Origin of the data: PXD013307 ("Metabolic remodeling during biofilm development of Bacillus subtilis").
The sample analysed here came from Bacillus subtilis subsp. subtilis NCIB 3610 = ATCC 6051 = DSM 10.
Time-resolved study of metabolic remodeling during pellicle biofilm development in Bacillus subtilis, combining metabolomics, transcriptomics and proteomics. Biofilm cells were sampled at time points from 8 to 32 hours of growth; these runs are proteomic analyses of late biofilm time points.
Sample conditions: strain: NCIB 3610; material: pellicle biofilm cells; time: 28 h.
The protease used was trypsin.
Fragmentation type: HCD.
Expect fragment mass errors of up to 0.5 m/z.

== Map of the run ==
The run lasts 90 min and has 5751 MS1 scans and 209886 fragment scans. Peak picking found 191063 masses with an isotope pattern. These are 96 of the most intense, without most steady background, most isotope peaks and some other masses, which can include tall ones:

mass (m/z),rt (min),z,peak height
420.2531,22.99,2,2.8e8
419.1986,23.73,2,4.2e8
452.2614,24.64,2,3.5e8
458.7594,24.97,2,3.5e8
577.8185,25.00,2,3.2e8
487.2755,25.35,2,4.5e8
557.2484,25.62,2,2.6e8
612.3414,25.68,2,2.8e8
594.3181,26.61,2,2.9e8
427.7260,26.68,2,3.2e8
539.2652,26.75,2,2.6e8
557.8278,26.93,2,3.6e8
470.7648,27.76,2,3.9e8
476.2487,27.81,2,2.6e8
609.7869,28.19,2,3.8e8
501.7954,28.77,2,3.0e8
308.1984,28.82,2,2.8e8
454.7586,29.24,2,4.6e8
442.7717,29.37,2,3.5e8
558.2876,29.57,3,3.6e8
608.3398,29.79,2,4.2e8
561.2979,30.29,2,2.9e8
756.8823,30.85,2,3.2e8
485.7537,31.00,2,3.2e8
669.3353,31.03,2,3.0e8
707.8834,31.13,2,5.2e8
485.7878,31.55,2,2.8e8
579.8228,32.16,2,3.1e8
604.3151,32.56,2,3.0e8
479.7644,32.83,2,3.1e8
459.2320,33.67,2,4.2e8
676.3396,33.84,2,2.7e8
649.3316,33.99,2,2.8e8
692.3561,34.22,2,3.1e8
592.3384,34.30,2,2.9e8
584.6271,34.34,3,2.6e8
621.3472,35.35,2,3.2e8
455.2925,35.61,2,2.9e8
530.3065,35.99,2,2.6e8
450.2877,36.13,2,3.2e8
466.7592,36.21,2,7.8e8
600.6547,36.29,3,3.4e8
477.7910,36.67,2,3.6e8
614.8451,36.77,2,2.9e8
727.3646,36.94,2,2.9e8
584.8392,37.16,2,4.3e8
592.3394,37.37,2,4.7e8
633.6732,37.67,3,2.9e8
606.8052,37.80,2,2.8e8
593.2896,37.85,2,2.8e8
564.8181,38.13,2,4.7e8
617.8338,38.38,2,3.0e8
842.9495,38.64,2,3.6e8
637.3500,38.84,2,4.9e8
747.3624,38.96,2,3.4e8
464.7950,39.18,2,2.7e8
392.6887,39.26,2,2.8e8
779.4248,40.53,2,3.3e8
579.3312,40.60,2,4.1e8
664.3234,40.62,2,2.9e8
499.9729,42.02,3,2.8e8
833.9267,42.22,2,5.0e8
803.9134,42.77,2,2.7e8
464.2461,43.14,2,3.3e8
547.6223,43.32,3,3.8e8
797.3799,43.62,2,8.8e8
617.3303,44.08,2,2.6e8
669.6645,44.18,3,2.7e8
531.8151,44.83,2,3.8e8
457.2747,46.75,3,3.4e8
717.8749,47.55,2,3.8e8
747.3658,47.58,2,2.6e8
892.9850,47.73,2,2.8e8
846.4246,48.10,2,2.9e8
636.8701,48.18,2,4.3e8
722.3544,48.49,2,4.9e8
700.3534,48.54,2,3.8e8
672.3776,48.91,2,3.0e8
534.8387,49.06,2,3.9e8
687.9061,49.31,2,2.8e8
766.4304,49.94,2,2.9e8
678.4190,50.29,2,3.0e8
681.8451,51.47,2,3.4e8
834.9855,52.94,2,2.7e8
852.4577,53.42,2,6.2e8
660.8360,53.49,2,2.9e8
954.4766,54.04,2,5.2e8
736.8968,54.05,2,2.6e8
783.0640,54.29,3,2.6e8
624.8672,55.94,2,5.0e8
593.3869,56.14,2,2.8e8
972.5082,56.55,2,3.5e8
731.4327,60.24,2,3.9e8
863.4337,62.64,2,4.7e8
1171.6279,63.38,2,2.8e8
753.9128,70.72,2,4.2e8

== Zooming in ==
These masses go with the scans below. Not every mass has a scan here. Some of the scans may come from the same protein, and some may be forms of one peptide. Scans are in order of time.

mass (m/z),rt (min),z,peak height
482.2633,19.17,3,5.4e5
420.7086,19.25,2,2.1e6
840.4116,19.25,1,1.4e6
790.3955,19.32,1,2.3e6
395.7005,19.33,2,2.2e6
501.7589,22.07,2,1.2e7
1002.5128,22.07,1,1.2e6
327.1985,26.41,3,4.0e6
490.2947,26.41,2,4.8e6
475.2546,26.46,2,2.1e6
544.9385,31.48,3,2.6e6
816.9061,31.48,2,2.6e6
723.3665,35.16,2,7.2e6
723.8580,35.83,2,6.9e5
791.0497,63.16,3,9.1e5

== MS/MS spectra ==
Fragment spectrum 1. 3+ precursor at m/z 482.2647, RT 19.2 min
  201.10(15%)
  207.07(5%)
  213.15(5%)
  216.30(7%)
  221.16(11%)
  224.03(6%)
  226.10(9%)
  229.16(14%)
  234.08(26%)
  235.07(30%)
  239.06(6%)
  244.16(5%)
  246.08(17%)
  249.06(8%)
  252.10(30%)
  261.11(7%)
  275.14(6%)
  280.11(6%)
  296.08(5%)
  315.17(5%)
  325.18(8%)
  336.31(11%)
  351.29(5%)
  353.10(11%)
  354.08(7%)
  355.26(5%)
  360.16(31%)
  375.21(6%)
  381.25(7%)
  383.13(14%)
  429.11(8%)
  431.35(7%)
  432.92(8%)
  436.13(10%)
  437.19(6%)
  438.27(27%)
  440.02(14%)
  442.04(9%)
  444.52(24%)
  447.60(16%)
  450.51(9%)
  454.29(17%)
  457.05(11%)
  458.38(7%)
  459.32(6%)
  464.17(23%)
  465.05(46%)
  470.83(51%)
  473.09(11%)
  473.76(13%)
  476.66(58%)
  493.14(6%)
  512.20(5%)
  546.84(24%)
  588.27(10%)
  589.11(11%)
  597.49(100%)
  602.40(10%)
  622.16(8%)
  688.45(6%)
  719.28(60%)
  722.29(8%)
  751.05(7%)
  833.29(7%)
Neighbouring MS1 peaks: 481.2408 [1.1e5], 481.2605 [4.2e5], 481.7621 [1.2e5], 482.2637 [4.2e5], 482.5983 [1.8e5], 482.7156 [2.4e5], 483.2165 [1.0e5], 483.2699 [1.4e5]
Annotation:
375.21 → y(3) +SLR
512.20 → y(4) +H
722.29 → y(6) +PI
440.02 → y(7) 2+ +R
546.84 → y(9) 2+ +VD
597.49 → y(10) 2+ +T
444.52 → y(11) 3+ +H
252.10 → b(2) +NH
353.10 → b(3) +T
234.08 → b(2)-H2O
235.07 → b(2)-NH3
224.03 → a(2)
325.18 → a(3)
476.66 → p-H2O 3+
Assignment: NHTVDRPIHSLR
Estimated probability: 0.98
Source protein: Uncharacterized protein YkuK (ykuK, O34776)

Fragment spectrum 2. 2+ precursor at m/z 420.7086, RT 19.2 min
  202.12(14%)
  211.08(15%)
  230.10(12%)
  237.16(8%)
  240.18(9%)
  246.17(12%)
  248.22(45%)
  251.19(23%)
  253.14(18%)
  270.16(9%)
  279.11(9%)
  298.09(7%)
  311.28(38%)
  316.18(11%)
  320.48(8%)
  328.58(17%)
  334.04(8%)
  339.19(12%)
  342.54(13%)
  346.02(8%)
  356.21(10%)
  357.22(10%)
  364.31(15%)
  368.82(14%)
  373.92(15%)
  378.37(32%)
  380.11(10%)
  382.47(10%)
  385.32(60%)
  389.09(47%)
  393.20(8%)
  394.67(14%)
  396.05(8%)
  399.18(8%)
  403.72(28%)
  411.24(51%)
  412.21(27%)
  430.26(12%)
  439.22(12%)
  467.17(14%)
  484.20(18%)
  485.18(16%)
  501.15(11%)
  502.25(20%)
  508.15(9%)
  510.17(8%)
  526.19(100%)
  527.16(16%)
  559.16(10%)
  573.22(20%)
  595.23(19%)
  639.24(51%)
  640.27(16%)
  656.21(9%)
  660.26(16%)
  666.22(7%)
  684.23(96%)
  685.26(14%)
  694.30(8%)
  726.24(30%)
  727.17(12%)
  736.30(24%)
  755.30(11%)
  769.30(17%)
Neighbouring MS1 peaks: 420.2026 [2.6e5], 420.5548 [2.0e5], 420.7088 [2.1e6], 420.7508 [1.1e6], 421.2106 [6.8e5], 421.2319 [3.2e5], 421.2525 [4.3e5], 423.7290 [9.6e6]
Annotation:
248.22 → y(2) +TK
411.24 → y(3) +Y
526.19 → y(4) +D
639.24 → y(5) +L
726.24 → y(6) +S
202.12 → b(2) +NS
430.26 → b(4) +LD
694.30 → b(6) +YT
393.20 → y(3)-H2O
298.09 → b(3)-NH3
666.22 → a(6)
527.16 → y(4) M+1
640.27 → y(5) M+1
727.17 → y(6) M+1
Assignment: NSLDYTK
Estimated probability: 0.99
Source protein: Protein YwqI (ywqI, P96721)

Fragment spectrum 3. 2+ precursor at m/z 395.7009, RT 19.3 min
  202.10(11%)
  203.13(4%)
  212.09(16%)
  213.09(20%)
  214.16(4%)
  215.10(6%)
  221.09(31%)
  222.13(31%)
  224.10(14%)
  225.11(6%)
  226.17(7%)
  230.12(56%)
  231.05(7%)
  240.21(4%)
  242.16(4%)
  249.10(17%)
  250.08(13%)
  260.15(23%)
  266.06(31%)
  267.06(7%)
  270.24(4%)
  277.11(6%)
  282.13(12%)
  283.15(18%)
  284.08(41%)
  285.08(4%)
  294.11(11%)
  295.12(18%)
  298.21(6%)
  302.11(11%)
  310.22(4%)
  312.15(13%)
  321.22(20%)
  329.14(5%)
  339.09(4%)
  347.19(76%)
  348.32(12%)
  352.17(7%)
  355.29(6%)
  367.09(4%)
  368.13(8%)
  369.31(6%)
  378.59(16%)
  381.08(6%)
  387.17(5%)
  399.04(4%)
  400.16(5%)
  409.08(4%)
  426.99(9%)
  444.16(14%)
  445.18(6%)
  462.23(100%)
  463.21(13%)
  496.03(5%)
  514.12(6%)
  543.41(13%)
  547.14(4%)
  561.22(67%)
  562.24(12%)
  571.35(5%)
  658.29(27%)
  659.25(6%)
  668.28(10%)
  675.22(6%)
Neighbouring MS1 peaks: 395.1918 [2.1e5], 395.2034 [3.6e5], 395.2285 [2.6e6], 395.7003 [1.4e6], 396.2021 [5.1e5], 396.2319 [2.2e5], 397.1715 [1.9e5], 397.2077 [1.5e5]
Annotation:
260.15 → y(2) +LK
347.19 → y(3) +S
462.23 → y(4) +D
561.22 → y(5) +V
230.12 → b(2) +DN
444.16 → b(4) +VD
242.16 → y(2)-H2O
658.29 → y(6)-NH3
212.09 → b(2)-H2O
213.09 → b(2)-NH3
312.15 → b(3)-NH3
514.12 → b(5)-NH3
202.10 → a(2)
463.21 → y(4) M+1
562.24 → y(5) M+1
659.25 → y(6)-NH3 M+1
Assignment: DNVDSLK
Estimated probability: 0.99
Source protein: Protein YwqI (ywqI, P96721)

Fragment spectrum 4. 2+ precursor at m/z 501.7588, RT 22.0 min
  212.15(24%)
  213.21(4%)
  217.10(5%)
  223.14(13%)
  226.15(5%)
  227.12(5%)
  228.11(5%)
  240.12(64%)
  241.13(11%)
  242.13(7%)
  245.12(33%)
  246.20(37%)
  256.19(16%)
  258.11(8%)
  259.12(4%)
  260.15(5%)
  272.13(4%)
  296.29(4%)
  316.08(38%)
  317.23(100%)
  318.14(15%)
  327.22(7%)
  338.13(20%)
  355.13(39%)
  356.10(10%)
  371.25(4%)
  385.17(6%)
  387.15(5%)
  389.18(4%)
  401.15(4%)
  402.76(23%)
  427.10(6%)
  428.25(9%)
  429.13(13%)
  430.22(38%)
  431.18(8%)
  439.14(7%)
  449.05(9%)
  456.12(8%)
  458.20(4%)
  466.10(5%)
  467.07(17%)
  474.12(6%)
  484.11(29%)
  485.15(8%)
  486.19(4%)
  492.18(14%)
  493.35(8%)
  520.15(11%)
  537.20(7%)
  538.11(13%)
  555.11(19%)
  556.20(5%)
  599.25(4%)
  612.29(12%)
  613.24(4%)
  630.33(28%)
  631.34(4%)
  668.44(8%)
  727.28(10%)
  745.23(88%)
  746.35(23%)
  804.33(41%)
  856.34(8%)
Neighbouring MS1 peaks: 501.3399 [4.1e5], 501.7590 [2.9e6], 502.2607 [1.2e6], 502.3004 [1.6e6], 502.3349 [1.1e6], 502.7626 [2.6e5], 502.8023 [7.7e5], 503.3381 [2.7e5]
Annotation:
246.20 → y(2) +VK
317.23 → y(3) +A
430.22 → y(4) +I
630.33 → y(6) +EA
316.08 → y(6) 2+
745.23 → y(7) +D
258.11 → b(2) +EQ
612.29 → y(6)-H2O
727.28 → y(7)-H2O
240.12 → b(2)-H2O
355.13 → b(3)-H2O
484.11 → b(4)-H2O
555.11 → b(5)-H2O
474.12 → a(4)
431.18 → y(4) M+1
631.34 → y(6) M+1
746.35 → y(7) M+1
Assignment: EQDEAIAVK
Estimated probability: 0.99
Source protein: Protein YwqI (ywqI, P96721)

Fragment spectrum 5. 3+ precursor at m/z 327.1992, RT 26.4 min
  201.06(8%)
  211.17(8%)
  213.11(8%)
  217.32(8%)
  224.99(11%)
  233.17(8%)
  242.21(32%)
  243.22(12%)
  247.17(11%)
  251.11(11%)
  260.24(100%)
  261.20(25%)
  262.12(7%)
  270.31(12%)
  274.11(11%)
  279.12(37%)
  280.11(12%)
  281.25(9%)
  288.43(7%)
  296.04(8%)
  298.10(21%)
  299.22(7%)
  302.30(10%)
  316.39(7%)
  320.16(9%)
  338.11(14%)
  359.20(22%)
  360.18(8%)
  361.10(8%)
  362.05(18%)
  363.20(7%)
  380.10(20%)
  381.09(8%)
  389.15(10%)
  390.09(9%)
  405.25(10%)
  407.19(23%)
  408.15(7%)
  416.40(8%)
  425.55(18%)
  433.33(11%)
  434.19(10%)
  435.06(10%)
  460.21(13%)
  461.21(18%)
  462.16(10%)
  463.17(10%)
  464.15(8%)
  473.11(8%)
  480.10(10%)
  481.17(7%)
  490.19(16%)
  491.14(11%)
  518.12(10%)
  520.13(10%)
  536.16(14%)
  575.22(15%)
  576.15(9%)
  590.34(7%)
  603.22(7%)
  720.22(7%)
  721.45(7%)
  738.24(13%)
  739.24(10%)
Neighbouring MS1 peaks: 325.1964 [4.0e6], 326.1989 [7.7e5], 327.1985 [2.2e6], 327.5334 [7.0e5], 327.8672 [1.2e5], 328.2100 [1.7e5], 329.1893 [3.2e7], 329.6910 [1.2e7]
Annotation:
260.24 → y(2) +IK
359.20 → y(3) +V
460.21 → y(4) +T
575.22 → y(5) +D
288.43 → y(5) 2+
738.24 → y(6) +Y
242.21 → b(2) +LK
405.25 → b(3) +Y
520.13 → b(4) +D
720.22 → b(6) +TV
279.12 → y(5)-H2O 2+
603.22 → b(5)-H2O
360.18 → y(3) M+1
Assignment: LKYDTVIK
Estimated probability: 0.99
Source protein: Protein YwqI (ywqI, P96721)

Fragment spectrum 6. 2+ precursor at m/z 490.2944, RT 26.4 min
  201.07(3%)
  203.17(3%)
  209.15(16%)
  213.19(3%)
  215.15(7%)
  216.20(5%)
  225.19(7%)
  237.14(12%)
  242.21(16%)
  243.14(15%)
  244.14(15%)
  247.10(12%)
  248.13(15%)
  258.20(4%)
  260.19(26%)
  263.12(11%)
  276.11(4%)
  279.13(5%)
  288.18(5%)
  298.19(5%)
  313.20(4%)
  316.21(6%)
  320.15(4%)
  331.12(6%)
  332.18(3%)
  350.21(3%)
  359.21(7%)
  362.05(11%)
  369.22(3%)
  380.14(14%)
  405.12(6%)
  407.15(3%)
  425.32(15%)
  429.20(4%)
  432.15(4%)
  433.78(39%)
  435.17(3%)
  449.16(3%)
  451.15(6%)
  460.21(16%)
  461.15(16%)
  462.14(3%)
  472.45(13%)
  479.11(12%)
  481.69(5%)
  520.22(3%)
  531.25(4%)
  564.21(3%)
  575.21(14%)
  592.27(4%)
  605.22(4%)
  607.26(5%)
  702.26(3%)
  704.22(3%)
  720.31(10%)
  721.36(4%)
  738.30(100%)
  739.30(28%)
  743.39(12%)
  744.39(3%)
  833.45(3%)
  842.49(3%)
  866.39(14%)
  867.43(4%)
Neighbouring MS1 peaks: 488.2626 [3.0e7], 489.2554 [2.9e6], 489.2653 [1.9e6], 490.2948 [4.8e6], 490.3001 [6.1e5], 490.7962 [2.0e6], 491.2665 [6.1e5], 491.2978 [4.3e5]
The same neutral mass as scan 5, at another charge and at about the same time. Shared peaks include scan 5's b(3), b(4), b(6), y(2), y(3), y(4), y(5) and y(6).
Annotation:
260.19 → y(2) +IK
359.21 → y(3) +V
460.21 → y(4) +T
575.21 → y(5) +D
738.30 → y(6) +Y
866.39 → y(7) +K
433.78 → y(7) 2+
242.21 → b(2) +LK
405.12 → b(3) +Y
520.22 → b(4) +D
720.31 → b(6) +TV
833.45 → b(7) +I
225.19 → b(2)-NH3
702.26 → b(6)-H2O
739.30 → y(6) M+1
867.43 → y(7) M+1
Assignment: LKYDTVIK
Estimated probability: 0.99
Source protein: Protein YwqI (ywqI, P96721)

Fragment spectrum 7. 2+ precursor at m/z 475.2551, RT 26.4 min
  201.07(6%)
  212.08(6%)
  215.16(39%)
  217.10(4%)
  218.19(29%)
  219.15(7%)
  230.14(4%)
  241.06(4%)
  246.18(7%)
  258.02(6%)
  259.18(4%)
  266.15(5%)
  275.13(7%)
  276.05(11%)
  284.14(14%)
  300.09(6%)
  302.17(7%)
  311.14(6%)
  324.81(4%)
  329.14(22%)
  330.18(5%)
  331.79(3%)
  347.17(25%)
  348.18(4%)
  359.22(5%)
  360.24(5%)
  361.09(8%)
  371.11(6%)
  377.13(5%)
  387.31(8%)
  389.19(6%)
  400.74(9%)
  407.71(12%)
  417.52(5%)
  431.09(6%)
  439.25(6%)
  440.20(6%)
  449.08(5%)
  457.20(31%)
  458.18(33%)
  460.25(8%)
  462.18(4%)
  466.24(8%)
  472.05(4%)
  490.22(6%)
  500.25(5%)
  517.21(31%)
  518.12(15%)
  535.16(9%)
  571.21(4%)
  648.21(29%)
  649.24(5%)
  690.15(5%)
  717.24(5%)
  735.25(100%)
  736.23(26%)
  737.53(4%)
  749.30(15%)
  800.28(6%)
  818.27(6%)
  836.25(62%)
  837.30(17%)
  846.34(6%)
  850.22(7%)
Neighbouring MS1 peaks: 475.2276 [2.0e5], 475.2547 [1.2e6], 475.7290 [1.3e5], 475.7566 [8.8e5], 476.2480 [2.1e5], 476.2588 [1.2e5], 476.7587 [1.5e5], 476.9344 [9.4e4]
Annotation:
218.19 → y(2) +AK
347.17 → y(3) +E
460.25 → y(4) +I
517.21 → y(5) +G
648.21 → y(6) +M
735.25 → y(7) +S
836.25 → y(8) +T
215.16 → b(2) +IT
302.17 → b(3) +S
490.22 → b(5) +MG
201.07 → y(2)-NH3
329.14 → y(3)-H2O
500.25 → y(5)-NH3
717.24 → y(7)-H2O
284.14 → b(3)-H2O
649.24 → y(6) M+1
736.23 → y(7) M+1
837.30 → y(8) M+1
Assignment: ITSMGIEAK
Estimated probability: 0.99
Source protein: Uncharacterized protein YkuK (ykuK, O34776)

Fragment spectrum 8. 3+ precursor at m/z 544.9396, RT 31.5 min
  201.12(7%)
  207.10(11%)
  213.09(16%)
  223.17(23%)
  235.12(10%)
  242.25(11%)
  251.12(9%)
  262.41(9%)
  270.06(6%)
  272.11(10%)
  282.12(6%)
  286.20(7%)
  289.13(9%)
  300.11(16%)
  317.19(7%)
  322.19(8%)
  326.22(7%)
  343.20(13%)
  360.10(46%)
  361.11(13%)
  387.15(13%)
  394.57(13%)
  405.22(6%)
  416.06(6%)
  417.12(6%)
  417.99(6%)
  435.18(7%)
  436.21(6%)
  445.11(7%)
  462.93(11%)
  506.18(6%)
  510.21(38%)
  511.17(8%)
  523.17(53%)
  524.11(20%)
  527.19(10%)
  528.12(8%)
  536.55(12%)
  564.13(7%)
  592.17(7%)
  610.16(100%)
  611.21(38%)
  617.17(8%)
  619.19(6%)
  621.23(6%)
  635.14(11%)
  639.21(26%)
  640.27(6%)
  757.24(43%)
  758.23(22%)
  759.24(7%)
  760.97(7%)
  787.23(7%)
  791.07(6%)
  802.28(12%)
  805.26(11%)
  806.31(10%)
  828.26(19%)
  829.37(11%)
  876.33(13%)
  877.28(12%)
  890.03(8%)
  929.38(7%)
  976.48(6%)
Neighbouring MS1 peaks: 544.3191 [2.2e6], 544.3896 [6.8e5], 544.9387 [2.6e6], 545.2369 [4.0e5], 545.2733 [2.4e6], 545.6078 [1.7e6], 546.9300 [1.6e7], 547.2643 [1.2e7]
Annotation:
289.13 → y(2) +NR
360.10 → y(3) +A
523.17 → y(4) +Y
610.16 → y(5) +S
757.24 → y(6) +F
828.26 → y(7) +A
929.38 → y(8) +T
805.26 → b(7)
876.33 → b(8) +A
272.11 → y(2)-NH3
506.18 → y(4)-NH3
592.17 → y(5)-H2O
322.19 → b(3)-NH3
394.57 → b(7)-NH3 2+ or b(7)-H2O 2+
361.11 → y(3) M+1
524.11 → y(4) M+1
611.21 → y(5) M+1
758.23 → y(6) M+1
829.37 → y(7) M+1
Assignment: IKPDSYTAFSYANR
Estimated probability: 0.99
Source protein: Uncharacterized protein YkuK (ykuK, O34776)

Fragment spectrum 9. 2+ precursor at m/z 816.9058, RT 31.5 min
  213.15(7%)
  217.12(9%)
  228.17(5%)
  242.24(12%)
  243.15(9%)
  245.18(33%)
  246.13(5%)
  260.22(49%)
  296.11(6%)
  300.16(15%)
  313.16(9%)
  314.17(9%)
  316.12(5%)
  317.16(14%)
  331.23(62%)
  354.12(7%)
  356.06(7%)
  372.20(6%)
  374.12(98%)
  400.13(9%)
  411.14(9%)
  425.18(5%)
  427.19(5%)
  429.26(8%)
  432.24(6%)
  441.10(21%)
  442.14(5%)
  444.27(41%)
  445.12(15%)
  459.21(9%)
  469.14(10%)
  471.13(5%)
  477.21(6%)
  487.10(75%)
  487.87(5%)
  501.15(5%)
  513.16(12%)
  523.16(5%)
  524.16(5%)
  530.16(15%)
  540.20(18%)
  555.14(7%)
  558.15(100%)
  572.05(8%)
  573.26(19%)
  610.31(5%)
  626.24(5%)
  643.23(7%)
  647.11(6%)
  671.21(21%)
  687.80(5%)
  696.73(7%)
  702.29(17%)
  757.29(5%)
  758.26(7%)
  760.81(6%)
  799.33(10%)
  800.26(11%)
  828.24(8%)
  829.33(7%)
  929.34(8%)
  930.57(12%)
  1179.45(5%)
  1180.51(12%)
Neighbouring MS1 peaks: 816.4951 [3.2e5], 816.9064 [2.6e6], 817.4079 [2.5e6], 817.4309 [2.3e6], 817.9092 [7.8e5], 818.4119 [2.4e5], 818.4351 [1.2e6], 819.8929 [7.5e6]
Same neutral mass as scan 8, in a different charge state and at about the same time. Recurring here: scan 8's y(5), y(6), y(7) and y(8).
Annotation:
610.31 → y(5)
757.29 → y(6) +F
828.24 → y(7) +A
929.34 → y(8) +T
1179.45 → y(10) +SY
242.24 → b(2) +IK
513.16 → a(5)
Assignment: IKPDSYTAFSYANR
Estimated probability: 0.90
Source protein: Uncharacterized protein YkuK (ykuK, O34776)

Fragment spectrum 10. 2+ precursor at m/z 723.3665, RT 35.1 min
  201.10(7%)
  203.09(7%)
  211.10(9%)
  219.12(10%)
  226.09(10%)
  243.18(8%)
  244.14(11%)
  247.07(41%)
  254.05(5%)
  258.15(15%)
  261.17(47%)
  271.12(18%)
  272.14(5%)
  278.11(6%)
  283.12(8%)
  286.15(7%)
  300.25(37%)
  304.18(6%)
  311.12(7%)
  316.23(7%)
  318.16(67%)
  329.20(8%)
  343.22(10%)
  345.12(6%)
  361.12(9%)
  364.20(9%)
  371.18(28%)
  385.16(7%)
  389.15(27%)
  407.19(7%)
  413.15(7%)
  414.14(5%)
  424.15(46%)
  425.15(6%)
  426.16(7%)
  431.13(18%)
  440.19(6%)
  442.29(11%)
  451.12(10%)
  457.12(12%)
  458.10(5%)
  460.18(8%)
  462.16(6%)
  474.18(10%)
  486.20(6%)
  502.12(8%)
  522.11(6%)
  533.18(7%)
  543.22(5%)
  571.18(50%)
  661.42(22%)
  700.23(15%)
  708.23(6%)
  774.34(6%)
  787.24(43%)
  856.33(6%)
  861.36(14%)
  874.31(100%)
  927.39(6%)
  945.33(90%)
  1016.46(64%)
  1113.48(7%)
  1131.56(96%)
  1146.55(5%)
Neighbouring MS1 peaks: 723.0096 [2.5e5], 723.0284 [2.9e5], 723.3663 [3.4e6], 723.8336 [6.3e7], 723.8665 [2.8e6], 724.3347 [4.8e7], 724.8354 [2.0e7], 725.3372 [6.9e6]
Annotation:
318.16 → y(3) +NGK
462.16 → y(5) +GS
533.18 → y(6) +A
661.42 → y(8) +GA
774.34 → y(9) +I
861.36 → y(10) +S
431.13 → y(10) 2+
1146.55 → y(13) +ADV
371.18 → b(4)
486.20 → b(5) +D
343.22 → a(4)
300.25 → b(3) or y(3)-H2O
Assignment: DALADVSIGAAGSNGK
Estimated probability: 0.90
Source protein: Protein YwqI (ywqI, P96721)

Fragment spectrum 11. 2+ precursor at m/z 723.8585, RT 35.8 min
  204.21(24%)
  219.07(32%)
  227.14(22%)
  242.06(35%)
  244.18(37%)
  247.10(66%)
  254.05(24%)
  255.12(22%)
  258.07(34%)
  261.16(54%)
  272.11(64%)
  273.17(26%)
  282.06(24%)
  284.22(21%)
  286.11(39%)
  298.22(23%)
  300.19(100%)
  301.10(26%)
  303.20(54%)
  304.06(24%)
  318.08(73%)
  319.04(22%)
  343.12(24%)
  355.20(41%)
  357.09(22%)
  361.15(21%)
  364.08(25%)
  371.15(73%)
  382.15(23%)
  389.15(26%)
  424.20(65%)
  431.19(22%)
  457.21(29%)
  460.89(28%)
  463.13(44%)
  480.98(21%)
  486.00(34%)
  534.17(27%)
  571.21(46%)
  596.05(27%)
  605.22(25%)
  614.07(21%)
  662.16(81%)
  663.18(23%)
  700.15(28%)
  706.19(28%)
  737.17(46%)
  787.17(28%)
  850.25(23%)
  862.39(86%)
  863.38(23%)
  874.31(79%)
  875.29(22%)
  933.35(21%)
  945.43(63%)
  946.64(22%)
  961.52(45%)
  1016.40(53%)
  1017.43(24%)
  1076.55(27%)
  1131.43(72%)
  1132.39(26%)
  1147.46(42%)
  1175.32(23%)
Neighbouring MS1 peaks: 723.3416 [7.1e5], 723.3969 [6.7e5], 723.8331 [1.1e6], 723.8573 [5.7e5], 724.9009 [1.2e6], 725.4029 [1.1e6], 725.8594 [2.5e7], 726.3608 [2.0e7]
Annotation:
204.21 → y(2) +GK
463.13 → y(5) +GSN[+0.9840]
534.17 → y(6) +A
605.22 → y(7) +A
662.16 → y(8) +G
862.39 → y(10) +SI
961.52 → y(11) +V
1076.55 → y(12) +D
1147.46 → y(13) +A
300.19 → b(3) +DAL
371.15 → b(4) +A
486.00 → b(5) +D
389.15 → y(4)-NH3
282.06 → b(3)-H2O
272.11 → a(3)
343.12 → a(4)
663.18 → y(8) M+1
863.38 → y(10) M+1
Assignment: DALADVSIGAAGSN[+0.9840]GK
Estimated probability: 0.95
Source protein: Protein YwqI (ywqI, P96721)

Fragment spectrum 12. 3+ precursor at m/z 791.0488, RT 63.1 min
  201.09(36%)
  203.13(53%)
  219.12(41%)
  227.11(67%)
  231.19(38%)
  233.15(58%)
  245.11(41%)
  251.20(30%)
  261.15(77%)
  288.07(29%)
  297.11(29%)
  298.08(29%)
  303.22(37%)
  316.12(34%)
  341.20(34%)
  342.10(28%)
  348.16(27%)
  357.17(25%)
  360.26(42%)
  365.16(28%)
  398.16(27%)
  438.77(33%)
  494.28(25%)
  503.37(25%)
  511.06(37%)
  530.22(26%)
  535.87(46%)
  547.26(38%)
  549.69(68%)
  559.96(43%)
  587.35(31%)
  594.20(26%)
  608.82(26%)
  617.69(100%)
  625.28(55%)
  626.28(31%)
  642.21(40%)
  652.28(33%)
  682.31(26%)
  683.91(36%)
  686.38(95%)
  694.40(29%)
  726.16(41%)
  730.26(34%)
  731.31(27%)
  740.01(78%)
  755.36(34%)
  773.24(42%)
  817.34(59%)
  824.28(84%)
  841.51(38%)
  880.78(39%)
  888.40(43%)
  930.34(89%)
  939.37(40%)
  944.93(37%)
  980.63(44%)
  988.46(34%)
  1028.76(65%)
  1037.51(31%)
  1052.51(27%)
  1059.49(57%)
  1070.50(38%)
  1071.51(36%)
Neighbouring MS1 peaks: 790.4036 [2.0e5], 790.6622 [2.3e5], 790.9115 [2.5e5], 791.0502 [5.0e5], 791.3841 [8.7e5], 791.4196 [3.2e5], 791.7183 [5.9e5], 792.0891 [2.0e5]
Annotation:
297.11 → y(2) +YD
547.26 → y(4) +HI
694.40 → y(5) +F
348.16 → y(5) 2+
888.40 → y(14) 2+
944.93 → y(15) 2+ +L
1028.76 → y(17) 2+ +PA
316.12 → b(3) +ADE
288.07 → a(3)
Assignment: ADEPALTNEIHELMLFHIYD
Estimated probability: 0.90
Source protein: Uncharacterized protein YheE (yheE, O07546)

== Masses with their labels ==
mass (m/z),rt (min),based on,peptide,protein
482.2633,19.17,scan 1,NHTVDRPIHSLR,ykuK
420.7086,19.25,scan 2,NSLDYTK,ywqI
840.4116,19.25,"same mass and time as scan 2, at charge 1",NSLDYTK,ywqI
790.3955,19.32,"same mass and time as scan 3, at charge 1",DNVDSLK,ywqI
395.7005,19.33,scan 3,DNVDSLK,ywqI
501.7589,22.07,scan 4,EQDEAIAVK,ywqI
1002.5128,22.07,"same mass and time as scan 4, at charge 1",EQDEAIAVK,ywqI
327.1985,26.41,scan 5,LKYDTVIK,ywqI
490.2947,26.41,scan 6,LKYDTVIK,ywqI
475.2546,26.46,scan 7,ITSMGIEAK,ykuK
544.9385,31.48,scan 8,IKPDSYTAFSYANR,ykuK
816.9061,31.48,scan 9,IKPDSYTAFSYANR,ykuK
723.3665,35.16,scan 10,DALADVSIGAAGSNGK,ywqI
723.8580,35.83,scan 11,DALADVSIGAAGSN[+0.9840]GK,ywqI
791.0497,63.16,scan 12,ADEPALTNEIHELMLFHIYD,yheE

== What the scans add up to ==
- Scans 1, 7, 8 and 9: 3 peptides of Uncharacterized protein YkuK (ykuK, O34776). These scans cover residues 72-83 and 147-169 of its 172 residues.
- Scans 2, 3, 4, 5, 6, 10 and 11: 5 peptides of Protein YwqI (ywqI, P96721). These scans cover residues 6-13, 20-42 and 71-86 of its 86 residues.